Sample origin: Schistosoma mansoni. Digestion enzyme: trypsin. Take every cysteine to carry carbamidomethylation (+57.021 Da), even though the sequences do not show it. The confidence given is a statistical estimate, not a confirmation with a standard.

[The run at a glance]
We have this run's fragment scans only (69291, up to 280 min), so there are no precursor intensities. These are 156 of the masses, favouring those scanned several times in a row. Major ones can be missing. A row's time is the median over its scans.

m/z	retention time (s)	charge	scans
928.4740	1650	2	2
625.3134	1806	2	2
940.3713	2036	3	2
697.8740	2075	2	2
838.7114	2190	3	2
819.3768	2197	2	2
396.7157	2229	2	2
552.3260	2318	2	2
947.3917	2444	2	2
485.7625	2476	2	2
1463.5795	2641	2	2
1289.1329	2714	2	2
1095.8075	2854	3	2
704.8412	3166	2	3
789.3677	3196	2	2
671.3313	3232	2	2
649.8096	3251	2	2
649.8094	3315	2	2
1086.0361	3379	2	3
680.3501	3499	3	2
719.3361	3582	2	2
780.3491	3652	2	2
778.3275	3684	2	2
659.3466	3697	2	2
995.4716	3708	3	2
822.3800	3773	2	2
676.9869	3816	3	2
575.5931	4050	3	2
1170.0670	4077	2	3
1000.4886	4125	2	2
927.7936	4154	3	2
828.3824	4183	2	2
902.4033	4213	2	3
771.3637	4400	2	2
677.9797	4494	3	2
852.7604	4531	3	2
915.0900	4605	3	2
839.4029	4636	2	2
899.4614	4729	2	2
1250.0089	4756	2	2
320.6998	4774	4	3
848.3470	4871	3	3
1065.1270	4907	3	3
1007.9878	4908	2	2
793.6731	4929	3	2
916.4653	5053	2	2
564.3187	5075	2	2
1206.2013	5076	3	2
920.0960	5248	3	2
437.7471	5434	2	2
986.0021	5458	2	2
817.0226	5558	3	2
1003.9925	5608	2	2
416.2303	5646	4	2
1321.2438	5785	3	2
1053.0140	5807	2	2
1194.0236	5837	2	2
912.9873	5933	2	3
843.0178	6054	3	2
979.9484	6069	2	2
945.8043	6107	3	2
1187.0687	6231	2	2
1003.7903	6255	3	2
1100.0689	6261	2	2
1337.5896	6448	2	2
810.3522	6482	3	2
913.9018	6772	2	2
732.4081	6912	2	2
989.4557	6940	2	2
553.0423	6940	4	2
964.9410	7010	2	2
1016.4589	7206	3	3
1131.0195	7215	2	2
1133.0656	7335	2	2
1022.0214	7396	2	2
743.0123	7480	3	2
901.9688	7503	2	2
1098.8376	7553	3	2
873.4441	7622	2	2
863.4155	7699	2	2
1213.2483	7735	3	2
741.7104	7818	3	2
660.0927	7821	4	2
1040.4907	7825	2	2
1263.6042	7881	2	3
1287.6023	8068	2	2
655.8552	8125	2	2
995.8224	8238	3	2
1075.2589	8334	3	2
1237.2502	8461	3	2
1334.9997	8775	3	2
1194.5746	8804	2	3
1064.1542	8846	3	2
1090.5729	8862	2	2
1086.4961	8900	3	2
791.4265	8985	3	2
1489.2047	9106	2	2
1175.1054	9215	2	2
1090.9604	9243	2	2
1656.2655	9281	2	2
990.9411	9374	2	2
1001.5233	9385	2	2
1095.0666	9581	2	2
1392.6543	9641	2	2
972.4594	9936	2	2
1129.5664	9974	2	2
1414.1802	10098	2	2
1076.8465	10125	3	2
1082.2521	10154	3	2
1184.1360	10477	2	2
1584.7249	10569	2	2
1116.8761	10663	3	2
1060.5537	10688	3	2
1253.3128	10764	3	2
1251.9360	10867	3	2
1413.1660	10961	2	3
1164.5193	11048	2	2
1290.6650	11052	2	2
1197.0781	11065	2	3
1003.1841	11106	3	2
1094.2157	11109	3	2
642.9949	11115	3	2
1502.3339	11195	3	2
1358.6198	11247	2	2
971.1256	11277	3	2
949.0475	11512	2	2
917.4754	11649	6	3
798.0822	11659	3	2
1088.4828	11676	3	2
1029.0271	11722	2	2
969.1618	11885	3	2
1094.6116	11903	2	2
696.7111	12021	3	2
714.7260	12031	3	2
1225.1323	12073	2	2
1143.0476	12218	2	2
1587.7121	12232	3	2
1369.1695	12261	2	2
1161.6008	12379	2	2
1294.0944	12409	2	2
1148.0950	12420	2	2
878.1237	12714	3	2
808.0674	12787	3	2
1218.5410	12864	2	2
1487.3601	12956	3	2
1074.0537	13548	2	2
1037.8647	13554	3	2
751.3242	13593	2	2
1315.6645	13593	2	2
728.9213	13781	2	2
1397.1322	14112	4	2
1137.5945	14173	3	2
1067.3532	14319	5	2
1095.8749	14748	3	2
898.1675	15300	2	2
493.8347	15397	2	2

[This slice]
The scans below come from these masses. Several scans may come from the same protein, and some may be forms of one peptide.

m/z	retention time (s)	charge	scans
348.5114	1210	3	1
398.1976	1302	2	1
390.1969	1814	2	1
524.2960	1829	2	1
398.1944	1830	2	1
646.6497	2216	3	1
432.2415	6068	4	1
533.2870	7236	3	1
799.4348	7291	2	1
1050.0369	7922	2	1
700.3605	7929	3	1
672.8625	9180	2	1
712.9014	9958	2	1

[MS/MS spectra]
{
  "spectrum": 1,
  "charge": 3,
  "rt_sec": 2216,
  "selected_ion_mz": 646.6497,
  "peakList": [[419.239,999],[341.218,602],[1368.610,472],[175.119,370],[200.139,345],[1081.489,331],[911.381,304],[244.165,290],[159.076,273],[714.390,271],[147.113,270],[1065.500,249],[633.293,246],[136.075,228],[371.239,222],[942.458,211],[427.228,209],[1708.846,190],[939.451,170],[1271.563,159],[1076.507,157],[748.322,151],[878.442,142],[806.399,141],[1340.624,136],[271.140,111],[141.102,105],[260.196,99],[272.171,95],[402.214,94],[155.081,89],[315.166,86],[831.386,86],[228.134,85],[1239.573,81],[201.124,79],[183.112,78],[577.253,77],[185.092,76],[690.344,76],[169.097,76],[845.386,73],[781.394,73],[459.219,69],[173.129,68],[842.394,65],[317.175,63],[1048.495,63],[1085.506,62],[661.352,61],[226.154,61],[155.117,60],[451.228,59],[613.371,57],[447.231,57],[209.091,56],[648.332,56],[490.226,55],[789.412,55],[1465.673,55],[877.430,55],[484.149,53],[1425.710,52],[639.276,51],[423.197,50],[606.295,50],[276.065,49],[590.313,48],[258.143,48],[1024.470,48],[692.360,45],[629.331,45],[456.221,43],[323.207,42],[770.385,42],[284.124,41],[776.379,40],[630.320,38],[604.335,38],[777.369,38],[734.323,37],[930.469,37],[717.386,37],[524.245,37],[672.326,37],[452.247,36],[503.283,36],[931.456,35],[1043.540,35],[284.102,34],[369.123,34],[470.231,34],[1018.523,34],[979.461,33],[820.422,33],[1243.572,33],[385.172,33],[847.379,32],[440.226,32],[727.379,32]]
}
Likeliest peptide: SAAPGETVSRPDHYEPPK (strong, 90%)
Fragment annotation: 136.075 Imm-Y | 147.113 y1 | 159.076 b2 | 226.154 y2-H2O | 244.165 y2 | 284.124 internal-PGE | 323.207 y3-H2O | 341.218 y3 | 385.172 internal-PGET | 452.247 y4-H2O | 456.221 internal-SRPD | 470.231 b10-NH3 2+ | 770.385 y6 | 806.399 y14 2+ | 939.451 b10-NH3 | 1425.710 y12 | 1708.846 y15
Apparently also in the isolation window: NISTTDASNEIK, charge 2, m/z 646.82; its peaks: 228.134 b2 | 260.196 y2 | 315.166 b3 | 503.283 y4 | 590.313 y5 | 661.352 y6 | 776.379 y7 | 877.430 y8 | 1065.500 y10

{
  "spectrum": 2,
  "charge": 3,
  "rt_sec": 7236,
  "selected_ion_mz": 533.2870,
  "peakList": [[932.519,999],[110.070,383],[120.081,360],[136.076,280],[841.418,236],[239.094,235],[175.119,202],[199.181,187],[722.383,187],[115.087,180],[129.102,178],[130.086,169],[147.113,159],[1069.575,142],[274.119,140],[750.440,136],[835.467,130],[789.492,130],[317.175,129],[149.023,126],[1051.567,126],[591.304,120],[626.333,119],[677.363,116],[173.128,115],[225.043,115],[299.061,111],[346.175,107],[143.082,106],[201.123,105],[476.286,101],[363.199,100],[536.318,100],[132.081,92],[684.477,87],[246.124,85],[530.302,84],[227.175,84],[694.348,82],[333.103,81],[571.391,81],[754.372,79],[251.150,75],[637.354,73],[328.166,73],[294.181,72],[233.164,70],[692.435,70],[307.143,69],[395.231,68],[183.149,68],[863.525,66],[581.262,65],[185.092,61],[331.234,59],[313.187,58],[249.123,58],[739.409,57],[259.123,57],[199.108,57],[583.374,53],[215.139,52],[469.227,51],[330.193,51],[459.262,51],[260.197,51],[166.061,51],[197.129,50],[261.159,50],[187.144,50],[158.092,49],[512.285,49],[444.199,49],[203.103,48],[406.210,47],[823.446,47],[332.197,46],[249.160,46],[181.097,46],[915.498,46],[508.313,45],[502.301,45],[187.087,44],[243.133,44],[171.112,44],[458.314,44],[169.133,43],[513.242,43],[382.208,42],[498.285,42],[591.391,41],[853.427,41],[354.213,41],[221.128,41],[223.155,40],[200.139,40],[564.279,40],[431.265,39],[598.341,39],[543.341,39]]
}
Likeliest peptide: AASWIHPLGETFIR (very strong, 99%)
Fragment annotation: 110.070 Imm-H | 115.087 a2 | 120.081 Imm-F | 143.082 b2 | 158.092 y1-NH3 | 175.119 y1 | 536.318 y4 | 722.383 y6 | 835.467 y7 | 932.519 y8 | 1051.567 y9-H2O | 1069.575 y9
Apparently also in the isolation window: KYNISAMPTFIAIK, charge 3, m/z 532.97; its peaks: 147.113 y1 | 260.197 y2 | 331.234 y3 | 406.210 b3 | 677.363 b6 | 692.435 y6

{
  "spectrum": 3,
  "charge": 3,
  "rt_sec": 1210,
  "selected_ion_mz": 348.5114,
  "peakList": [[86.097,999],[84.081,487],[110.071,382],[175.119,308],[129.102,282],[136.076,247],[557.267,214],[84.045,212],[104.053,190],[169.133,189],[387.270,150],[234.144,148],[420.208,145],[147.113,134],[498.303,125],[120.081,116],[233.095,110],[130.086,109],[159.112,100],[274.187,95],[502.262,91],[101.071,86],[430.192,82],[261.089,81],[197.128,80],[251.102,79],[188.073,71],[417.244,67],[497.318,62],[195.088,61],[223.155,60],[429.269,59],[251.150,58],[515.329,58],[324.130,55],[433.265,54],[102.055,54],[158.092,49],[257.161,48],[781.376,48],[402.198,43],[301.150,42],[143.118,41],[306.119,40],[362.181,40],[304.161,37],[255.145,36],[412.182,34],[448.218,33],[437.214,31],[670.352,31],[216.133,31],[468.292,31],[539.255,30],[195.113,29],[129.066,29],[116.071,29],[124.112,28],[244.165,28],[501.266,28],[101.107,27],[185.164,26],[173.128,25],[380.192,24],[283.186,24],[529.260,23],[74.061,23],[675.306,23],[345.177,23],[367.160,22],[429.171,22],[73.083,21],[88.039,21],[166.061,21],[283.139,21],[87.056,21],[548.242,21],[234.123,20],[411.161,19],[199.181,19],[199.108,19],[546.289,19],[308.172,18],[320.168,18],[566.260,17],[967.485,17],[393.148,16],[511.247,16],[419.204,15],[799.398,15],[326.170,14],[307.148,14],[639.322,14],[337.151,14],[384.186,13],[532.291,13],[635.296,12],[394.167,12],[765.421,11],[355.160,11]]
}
Likeliest peptide: LMELHGESK (very strong, 99%)
Fragment annotation: 74.061 y1 2+ | 84.045 Imm-E-H2O | 84.081 Imm-K-NH3 | 86.097 Imm-L/I | 101.107 Imm-K | 102.055 Imm-E | 104.053 Imm-M | 110.071 Imm-H | 129.102 y1-H2O | 130.086 y1-NH3 | 147.113 y1 | 216.133 y2-H2O | 234.144 y2 | 306.119 internal-HGE-H2O | 308.172 internal-LHG | 324.130 internal-HGE | 345.177 y3-H2O | 362.181 internal-ELH-H2O | 380.192 internal-ELH | 402.198 y4-H2O | 411.161 internal-HGES | 420.208 y4 | 437.214 internal-ELHG | 539.255 y5-H2O | 557.267 y5 | 670.352 y6 | 781.376 y7-H2O | 799.398 y7
Apparently also in the isolation window: KGDEVQIVR, charge 3, m/z 348.53; its peaks: 175.119 y1 | 274.187 y2 | 301.150 b3 | 387.270 y3 | 430.192 b4 | 515.329 y4 | 529.260 b5

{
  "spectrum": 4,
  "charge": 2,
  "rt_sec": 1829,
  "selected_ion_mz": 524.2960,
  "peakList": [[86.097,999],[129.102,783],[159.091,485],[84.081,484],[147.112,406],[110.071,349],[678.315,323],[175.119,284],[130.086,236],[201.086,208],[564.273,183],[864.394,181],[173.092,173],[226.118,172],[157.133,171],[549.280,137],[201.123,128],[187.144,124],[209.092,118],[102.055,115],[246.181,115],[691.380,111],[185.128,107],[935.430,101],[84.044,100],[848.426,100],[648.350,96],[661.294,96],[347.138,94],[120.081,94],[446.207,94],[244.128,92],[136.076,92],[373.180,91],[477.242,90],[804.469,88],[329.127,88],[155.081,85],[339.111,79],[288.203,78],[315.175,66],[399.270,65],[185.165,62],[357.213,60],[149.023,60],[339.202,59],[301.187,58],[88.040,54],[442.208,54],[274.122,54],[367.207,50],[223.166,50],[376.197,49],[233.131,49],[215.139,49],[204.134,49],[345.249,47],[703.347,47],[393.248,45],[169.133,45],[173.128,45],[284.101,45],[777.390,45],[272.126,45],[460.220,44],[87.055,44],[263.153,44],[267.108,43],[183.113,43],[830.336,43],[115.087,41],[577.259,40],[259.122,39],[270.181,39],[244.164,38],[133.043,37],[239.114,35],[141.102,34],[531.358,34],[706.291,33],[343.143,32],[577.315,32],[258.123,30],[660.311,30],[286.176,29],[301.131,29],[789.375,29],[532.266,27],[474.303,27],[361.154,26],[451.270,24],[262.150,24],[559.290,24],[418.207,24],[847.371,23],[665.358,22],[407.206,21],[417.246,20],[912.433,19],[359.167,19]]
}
Likeliest peptide: DKLCSVVVK (very strong, 99%)
Fragment annotation: 84.081 Imm-K-NH3 | 86.097 Imm-L/I | 88.040 a1 | 129.102 y1-H2O | 130.086 y1-NH3 | 133.043 Imm-C(cam) | 147.112 y1 | 226.118 b2-H2O | 244.128 b2 | 246.181 y2 | 259.122 b4 2+ | 286.176 internal-SVV | 329.127 internal-CSV-H2O | 339.202 b3-H2O | 343.143 internal-LCS-H2O | 345.249 y3 | 347.138 internal-CSV | 357.213 b3 | 361.154 internal-LCS | 446.207 internal-CSVV | 460.220 internal-LCSV | 691.380 y6 | 703.347 b6 | 804.469 y7
Apparently also in the isolation window: IAWNSTSNR, charge 2, m/z 524.76; its peaks: 175.119 y1 | 185.128 b2 | 477.242 y4 | 564.273 y5 | 678.315 y6 | 864.394 y7 | 935.430 y8

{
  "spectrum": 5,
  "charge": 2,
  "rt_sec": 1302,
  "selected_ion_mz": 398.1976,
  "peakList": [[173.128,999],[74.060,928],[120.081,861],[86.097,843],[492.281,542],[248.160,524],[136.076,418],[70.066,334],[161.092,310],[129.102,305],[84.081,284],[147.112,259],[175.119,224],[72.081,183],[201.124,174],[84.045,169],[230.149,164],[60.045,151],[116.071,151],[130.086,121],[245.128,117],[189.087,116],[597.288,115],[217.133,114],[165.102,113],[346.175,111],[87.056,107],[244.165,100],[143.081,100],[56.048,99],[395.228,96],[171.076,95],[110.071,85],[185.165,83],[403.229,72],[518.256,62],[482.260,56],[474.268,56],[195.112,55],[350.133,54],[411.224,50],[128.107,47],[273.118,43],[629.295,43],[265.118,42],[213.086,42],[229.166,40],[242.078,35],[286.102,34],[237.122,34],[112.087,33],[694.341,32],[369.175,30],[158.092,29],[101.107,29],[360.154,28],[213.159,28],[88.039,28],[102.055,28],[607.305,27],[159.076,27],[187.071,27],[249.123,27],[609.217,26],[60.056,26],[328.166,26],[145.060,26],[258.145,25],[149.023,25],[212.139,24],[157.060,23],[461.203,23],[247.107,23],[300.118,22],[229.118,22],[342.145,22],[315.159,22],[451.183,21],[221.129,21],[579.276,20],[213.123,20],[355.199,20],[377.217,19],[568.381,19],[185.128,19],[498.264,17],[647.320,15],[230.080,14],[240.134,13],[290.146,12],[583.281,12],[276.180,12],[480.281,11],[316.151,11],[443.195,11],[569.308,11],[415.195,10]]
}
Likeliest peptide: TSDPFTK (very strong, 99%)
Fragment annotation: 60.045 Imm-S | 70.066 Imm-P | 74.060 a1 | 84.081 Imm-K-NH3 | 88.039 Imm-D | 101.107 Imm-K | 120.081 Imm-F | 129.102 y1-H2O | 130.086 y1-NH3 | 147.112 y1 | 161.092 a2 | 171.076 b2-H2O | 189.087 b2 | 213.086 internal-DP | 217.133 internal-PF-CO | 221.129 internal-FT-CO | 230.149 y2-H2O | 245.128 internal-PF | 248.160 y2 | 249.123 internal-FT | 286.102 b3-H2O | 300.118 internal-SDP | 328.166 internal-PFT-H2O | 346.175 internal-PFT | 360.154 internal-DPF | 377.217 y3-H2O | 395.228 y3 | 461.203 internal-DPFT | 474.268 y4-H2O | 492.281 y4 | 607.305 y5 | 694.341 y6

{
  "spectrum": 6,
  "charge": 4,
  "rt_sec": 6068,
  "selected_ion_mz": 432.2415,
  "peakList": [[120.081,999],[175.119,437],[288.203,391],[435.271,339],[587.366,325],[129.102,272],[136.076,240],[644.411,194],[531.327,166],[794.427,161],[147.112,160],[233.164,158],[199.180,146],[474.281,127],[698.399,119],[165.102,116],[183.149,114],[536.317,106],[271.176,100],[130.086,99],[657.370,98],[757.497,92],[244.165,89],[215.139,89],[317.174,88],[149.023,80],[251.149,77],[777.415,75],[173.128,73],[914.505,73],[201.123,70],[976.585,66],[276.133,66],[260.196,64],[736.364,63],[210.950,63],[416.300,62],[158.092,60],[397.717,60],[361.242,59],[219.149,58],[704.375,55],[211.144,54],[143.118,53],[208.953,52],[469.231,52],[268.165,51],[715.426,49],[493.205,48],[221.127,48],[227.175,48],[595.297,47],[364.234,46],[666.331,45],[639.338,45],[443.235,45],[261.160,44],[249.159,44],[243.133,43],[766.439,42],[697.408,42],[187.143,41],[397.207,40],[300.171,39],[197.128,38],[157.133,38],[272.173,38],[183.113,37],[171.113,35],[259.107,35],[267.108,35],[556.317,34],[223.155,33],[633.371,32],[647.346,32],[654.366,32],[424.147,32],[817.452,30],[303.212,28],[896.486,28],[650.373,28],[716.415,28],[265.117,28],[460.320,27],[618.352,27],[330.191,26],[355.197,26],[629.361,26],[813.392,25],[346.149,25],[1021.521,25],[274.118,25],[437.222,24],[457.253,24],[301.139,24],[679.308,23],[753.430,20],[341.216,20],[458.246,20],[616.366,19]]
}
Compared with scan 2, this peptide measures about 128.10 Da heavier. Recurring here: that scan's y1 and y4. Shifted by that mass: that scan's b2 to 271.176 (b3 here).
Likeliest peptide: KAASWIHPLGETFIR (very strong, 99%)
Fragment annotation: 120.081 Imm-F | 158.092 y1-NH3 | 175.119 y1 | 183.113 b2-NH3 | 268.165 internal-PLG | 271.176 b3 | 288.203 y2 | 397.207 internal-PLGE | 397.717 b7 2+ | 435.271 y3 | 458.246 y8-NH3 2+ | 536.317 y4 | 647.346 y5-H2O | 657.370 b6 | 704.375 y6-H2O | 766.439 a7 | 794.427 b7 | 817.452 y7-H2O | 914.505 y8-H2O

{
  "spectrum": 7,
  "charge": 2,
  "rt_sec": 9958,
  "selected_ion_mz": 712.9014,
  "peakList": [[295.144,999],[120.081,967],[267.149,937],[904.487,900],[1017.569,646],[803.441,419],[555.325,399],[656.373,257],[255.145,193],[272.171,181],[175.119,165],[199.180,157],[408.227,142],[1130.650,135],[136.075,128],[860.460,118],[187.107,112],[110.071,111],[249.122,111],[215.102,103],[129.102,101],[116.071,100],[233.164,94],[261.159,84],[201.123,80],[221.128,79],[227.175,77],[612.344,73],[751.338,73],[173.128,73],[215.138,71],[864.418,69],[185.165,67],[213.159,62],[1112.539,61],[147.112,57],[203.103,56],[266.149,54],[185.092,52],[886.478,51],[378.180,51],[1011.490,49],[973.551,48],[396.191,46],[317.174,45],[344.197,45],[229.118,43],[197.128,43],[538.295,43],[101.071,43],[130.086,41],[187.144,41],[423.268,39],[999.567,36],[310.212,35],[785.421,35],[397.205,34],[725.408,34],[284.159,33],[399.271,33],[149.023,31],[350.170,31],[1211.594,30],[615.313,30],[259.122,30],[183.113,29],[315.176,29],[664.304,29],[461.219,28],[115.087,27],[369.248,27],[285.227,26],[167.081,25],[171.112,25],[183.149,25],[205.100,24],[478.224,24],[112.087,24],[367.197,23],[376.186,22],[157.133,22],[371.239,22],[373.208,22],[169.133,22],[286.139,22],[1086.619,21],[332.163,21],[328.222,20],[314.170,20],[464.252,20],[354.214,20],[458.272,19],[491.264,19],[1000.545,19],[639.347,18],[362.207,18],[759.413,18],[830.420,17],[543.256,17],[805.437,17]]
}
Likeliest peptide: FFIITFTPSVPR (very strong, 99%)
Fragment annotation: 112.087 Imm-R-NH3 | 120.081 Imm-F | 167.081 internal-PS-H2O | 169.133 internal-VP-CO | 175.119 y1 | 185.092 internal-PS | 187.107 internal-SV | 187.144 internal-IT-CO | 197.128 internal-VP | 199.180 internal-II-CO | 215.138 internal-IT | 221.128 internal-TF-CO | 227.175 internal-II | 233.164 internal-FI-CO | 249.122 internal-TF | 255.145 y2-NH3 | 261.159 internal-FI | 266.149 internal-PSV-H2O | 267.149 a2 | 272.171 y2 | 284.159 internal-PSV | 286.139 internal-TPS | 295.144 b2 | 310.212 internal-IIT-H2O | 328.222 internal-IIT | 344.197 internal-ITF-H2O | 350.170 internal-TFT | 354.214 y3-NH3 | 362.207 internal-ITF | 371.239 y3 | 408.227 b3 | 458.272 y4 | 538.295 y5-NH3 | 555.325 y5 | 639.347 y6-NH3 | 656.373 y6 | 785.421 y7-H2O | 803.441 y7 | 886.478 y8-H2O | 904.487 y8 | 999.567 y9-H2O | 1000.545 y9-NH3 | 1017.569 y9 | 1130.650 y10

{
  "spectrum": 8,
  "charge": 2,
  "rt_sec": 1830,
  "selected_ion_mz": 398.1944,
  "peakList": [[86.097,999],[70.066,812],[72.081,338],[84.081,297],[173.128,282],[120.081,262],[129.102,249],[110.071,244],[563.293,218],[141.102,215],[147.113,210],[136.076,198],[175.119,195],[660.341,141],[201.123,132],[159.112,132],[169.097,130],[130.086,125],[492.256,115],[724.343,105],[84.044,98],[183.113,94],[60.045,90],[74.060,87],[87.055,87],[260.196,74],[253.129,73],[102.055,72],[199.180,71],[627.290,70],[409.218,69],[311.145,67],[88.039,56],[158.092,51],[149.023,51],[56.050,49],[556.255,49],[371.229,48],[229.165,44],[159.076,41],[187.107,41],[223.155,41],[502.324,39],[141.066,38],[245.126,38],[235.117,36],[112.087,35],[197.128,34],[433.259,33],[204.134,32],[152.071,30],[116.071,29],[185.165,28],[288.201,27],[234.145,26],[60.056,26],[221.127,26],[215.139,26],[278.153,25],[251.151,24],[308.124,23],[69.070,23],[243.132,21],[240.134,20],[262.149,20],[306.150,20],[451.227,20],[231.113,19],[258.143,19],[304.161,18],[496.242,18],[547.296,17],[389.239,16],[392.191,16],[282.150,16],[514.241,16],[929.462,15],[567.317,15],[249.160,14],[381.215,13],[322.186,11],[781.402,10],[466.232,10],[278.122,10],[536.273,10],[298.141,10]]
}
Likeliest peptide: APAM(ox)FSR (very strong, 99%)
Fragment annotation: 60.045 Imm-S | 70.066 Imm-P | 112.087 Imm-R-NH3 | 120.081 Imm-F | 141.102 a2 | 158.092 y1-NH3 | 169.097 b2 | 175.119 y1 | 240.134 b3 | 245.126 y2-NH3 | 262.149 y2 | 392.191 y3-NH3 | 409.218 y3 | 492.256 y4-CH4SO | 556.255 y4 | 563.293 y5-CH4SO | 627.290 y5 | 660.341 y6-CH4SO | 724.343 y6

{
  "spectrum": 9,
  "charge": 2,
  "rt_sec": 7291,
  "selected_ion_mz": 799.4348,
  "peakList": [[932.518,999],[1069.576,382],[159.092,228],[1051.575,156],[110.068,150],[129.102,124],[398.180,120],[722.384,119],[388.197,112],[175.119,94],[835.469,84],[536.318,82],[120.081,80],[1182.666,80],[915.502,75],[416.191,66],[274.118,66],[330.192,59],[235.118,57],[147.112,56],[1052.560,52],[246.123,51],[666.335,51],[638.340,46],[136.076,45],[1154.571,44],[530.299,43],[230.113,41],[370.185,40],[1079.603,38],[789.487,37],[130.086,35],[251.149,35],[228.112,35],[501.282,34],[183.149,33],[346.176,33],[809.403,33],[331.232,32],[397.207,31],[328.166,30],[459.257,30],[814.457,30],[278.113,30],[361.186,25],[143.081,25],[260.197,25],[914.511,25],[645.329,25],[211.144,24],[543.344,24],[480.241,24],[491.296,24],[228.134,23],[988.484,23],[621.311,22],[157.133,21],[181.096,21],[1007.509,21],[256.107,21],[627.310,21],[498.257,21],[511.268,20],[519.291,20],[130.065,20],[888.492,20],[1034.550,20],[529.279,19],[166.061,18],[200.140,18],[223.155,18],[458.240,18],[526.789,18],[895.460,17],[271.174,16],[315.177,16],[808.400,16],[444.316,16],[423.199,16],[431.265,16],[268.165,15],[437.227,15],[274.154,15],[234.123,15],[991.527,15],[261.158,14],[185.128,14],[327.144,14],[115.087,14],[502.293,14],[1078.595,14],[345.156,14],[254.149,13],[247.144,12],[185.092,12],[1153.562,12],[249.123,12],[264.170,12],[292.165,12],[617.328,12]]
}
Same neutral mass as scan 2, in a different charge state. Shared peaks include that scan's b2, y1, y4, y6, y7, y8 and y9.
Likeliest peptide: AASWIHPLGETFIR (strong, 90%)
Fragment annotation: 115.087 a2 | 120.081 Imm-F | 143.081 b2 | 159.092 Imm-W | 175.119 y1 | 183.149 internal-PL-CO | 211.144 internal-PL | 223.155 internal-IH-CO | 230.113 b3 | 235.118 internal-HP | 246.123 internal-SW-CO | 249.123 internal-TF | 251.149 internal-IH | 256.107 internal-SW-H2O | 261.158 internal-FI | 268.165 internal-PLG | 271.174 y2-NH3 | 274.118 internal-SW | 327.144 internal-ASW-H2O | 345.156 internal-ASW | 388.197 a4 | 397.207 internal-PLGE | 398.180 b4-H2O | 416.191 b4 | 437.227 internal-WIH | 458.240 b9-H2O 2+ | 498.257 internal-PLGET | 501.282 a5 | 511.268 b5-H2O | 519.291 y4-NH3 | 529.279 b5 | 536.318 y4 | 638.340 a6 | 666.335 b6 | 722.384 y6 | 835.469 y7 | 914.511 y8-H2O | 932.518 y8 | 1051.575 y9-H2O | 1052.560 y9-NH3 | 1069.576 y9 | 1182.666 y10

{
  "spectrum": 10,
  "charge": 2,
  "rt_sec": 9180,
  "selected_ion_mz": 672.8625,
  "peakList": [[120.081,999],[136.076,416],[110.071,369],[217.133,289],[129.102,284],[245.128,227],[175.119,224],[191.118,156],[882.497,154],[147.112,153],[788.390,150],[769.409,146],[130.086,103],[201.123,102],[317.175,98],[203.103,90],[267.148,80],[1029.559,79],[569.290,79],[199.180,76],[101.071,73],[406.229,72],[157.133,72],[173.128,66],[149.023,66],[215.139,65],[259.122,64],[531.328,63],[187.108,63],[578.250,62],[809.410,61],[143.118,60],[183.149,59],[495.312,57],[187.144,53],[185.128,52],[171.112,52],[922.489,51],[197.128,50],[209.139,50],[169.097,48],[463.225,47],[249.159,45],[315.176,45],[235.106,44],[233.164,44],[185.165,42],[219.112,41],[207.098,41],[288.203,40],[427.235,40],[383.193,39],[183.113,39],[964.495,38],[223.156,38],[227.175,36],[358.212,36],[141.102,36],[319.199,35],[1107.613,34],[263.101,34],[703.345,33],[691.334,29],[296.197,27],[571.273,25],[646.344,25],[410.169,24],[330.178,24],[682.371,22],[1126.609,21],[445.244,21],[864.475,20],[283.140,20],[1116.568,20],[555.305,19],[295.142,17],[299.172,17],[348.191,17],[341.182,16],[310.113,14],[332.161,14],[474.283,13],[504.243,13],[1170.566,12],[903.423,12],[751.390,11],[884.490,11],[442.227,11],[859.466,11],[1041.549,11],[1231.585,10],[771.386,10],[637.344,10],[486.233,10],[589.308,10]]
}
Likeliest peptide: AFPFLSLYSATK (very strong, 99%)
Fragment annotation: 120.081 Imm-F | 129.102 y1-H2O | 130.086 y1-NH3 | 136.076 Imm-Y | 147.112 y1 | 191.118 a2 | 219.112 b2 | 319.199 y3 | 330.178 internal-FLS-H2O | 348.191 internal-FLS | 358.212 internal-PFL | 406.229 y4 | 445.244 internal-PFLS | 569.290 y5 | 637.344 y11 2+ | 682.371 y6 | 751.390 y7-H2O | 769.409 y7 | 864.475 y8-H2O | 882.497 y8 | 1029.559 y9 | 1126.609 y10

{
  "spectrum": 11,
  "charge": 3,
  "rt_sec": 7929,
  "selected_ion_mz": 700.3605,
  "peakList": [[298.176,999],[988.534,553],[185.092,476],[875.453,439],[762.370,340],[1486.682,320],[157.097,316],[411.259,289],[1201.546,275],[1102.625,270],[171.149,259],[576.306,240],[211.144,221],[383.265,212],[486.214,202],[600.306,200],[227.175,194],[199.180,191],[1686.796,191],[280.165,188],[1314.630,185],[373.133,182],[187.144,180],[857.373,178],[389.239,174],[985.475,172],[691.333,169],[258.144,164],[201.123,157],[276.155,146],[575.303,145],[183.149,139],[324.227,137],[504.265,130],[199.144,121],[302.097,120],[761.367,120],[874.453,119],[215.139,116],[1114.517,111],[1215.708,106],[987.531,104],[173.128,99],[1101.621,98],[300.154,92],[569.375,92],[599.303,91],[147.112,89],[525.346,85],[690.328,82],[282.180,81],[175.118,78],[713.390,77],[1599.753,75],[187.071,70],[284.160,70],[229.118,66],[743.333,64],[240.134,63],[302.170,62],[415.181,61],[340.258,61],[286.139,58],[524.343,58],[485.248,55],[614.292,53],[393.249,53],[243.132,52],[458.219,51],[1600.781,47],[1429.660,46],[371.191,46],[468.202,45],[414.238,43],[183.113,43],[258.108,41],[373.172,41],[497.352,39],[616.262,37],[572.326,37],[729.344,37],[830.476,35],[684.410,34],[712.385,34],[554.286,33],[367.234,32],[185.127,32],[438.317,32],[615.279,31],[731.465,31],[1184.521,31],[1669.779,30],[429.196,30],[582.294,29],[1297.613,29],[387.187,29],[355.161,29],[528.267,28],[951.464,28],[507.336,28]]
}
Likeliest peptide: VVTLSLGDLSEKNEEYFR (very strong, 99%)
Fragment annotation: 171.149 a2 | 175.118 y1 | 199.144 b2 | 243.132 y3 2+ | 282.180 b3-H2O | 429.196 y6 2+ | 485.248 y3 | 614.292 y4 | 743.333 y5 | 857.373 y6 | 985.475 y7 | 1114.517 y8 | 1184.521 y9-NH3 | 1201.546 y9 | 1297.613 y10-NH3 | 1314.630 y10 | 1429.660 y11 | 1486.682 y12 | 1599.753 y13 | 1669.779 y14-NH3 | 1686.796 y14
Apparently also in the isolation window: SPLIILADADIEK, charge 2, m/z 699.40; its peaks: 147.112 y1 | 185.092 b2 | 276.155 y2 | 298.176 b3 | 389.239 y3 | 411.259 b4 | 504.265 y4 | 524.343 b5 | 575.303 y5 | 690.328 y6 | 761.367 y7 | 874.453 y8 | 987.531 y9

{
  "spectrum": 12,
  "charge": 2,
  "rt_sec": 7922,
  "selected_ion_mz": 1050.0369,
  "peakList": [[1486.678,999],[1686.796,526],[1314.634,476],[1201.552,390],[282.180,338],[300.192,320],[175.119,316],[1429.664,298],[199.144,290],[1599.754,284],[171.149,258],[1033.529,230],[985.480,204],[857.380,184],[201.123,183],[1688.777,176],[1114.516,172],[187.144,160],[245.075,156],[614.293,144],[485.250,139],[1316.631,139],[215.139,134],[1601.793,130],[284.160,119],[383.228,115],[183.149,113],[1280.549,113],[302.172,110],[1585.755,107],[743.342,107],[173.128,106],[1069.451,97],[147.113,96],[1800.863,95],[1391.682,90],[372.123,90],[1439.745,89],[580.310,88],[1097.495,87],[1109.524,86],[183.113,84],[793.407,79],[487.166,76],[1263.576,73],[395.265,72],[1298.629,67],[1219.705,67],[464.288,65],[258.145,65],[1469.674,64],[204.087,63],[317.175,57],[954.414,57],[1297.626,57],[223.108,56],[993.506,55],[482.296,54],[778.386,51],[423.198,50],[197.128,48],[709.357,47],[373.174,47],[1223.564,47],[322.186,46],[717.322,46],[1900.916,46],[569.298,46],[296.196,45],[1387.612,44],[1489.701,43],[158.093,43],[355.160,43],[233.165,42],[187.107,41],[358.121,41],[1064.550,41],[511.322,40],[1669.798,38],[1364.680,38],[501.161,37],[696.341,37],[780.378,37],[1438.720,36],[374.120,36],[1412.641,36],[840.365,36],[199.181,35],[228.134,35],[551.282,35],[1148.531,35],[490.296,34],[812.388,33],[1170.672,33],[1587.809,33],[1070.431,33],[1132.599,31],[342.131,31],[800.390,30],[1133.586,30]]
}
The same neutral mass as scan 11, at another charge and at about the same time. The peaks in common include scan 11's y7, y8, y9, y10, y11, y12, y13 and y14.
Likeliest peptide: VVTLSLGDLSEKNEEYFR (very strong, 99%)
Fragment annotation: 158.093 y1-NH3 | 171.149 a2 | 173.128 internal-VT-CO | 175.119 y1 | 183.113 internal-VT-H2O | 187.144 internal-TL-CO | 197.128 internal-TL-H2O | 199.144 b2 | 201.123 internal-VT | 215.139 internal-TL | 258.145 internal-EK | 282.180 b3-H2O | 284.160 internal-TLS-H2O | 300.192 b3 | 302.172 internal-TLS | 322.186 y2 | 373.174 internal-SLGD | 395.265 b4-H2O | 482.296 b5-H2O | 485.250 y3 | 614.293 y4 | 743.342 y5 | 800.390 y13 2+ | 857.380 y6 | 985.480 y7 | 1097.495 y8-NH3 | 1114.516 y8 | 1201.552 y9 | 1314.634 y10 | 1412.641 y11-NH3 | 1429.664 y11 | 1486.678 y12 | 1599.754 y13 | 1686.796 y14 | 1900.916 y16

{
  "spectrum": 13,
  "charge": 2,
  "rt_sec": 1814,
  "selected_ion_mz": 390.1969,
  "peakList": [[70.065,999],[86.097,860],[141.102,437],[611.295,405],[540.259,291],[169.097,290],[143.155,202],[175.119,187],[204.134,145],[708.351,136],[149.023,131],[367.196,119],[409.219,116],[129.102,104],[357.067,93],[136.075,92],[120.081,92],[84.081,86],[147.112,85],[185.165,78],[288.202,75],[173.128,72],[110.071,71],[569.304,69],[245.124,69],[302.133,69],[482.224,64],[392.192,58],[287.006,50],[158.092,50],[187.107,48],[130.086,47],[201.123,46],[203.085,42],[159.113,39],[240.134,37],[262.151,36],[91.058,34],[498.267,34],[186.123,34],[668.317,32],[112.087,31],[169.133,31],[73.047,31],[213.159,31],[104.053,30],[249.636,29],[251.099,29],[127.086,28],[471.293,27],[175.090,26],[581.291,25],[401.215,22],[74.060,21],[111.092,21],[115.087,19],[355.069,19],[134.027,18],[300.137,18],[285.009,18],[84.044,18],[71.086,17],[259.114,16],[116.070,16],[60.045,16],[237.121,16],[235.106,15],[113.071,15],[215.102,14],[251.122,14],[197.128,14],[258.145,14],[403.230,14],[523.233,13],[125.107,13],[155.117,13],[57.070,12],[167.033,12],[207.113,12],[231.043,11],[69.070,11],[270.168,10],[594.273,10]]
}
Against scan 8, this peptide measures about 15.99 Da lighter. Recurring here: that scan's b2, b3, y1, y2 and y3. Moved by the same mass: that scan's y4 to 540.259, y5 to 611.295, y6 to 708.351.
Likeliest peptide: APAMFSR (very strong, 99%)
Fragment annotation: 60.045 Imm-S | 70.065 Imm-P | 104.053 Imm-M | 112.087 Imm-R-NH3 | 120.081 Imm-F | 141.102 a2 | 158.092 y1-NH3 | 169.097 b2 | 175.090 internal-AM-CO | 175.119 y1 | 203.085 internal-AM | 207.113 internal-FS-CO | 235.106 internal-FS | 240.134 b3 | 245.124 y2-NH3 | 262.151 y2 | 300.137 internal-PAM | 392.192 y3-NH3 | 409.219 y3 | 523.233 y4-NH3 | 540.259 y4 | 594.273 y5-NH3 | 611.295 y5 | 708.351 y6

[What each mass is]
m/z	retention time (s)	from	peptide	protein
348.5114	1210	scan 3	LMELHGESK	Small ribosomal subunit protein eS1 (G4M051)
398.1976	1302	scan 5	TSDPFTK	Small ribosomal subunit protein eS1 (G4M051)
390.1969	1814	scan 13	APAMFSR	Small ribosomal subunit protein eS1 (G4M051)
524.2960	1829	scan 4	DKLCSVVVK	Small ribosomal subunit protein eS1 (G4M051)
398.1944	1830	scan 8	APAM(ox)FSR	Small ribosomal subunit protein eS1 (G4M051)
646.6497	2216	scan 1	SAAPGETVSRPDHYEPPK	Small ribosomal subunit protein eS1 (G4M051)
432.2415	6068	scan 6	KAASWIHPLGETFIR	Small ribosomal subunit protein eS1 (G4M051)
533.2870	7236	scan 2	AASWIHPLGETFIR	Small ribosomal subunit protein eS1 (G4M051)
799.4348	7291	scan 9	AASWIHPLGETFIR	Small ribosomal subunit protein eS1 (G4M051)
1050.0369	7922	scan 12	VVTLSLGDLSEKNEEYFR	Small ribosomal subunit protein eS1 (G4M051)
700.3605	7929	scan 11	VVTLSLGDLSEKNEEYFR	Small ribosomal subunit protein eS1 (G4M051)
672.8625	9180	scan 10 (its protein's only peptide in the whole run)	AFPFLSLYSATK	Putative steroid dehydrogenase (A0A5K4F517) (rests on one peptide)
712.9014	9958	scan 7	FFIITFTPSVPR	Small ribosomal subunit protein eS1 (G4M051)

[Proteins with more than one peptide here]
- Scans 1, 2, 3, 4, 5, 6, 7, 8, 9, 11, 12 and 13: 9 peptides of Small ribosomal subunit protein eS1 (G4M051). These scans cover residues 21-27, 35-41, 66-83, 109-117, 138-149, 200-214 and 229-255 of its 259 residues.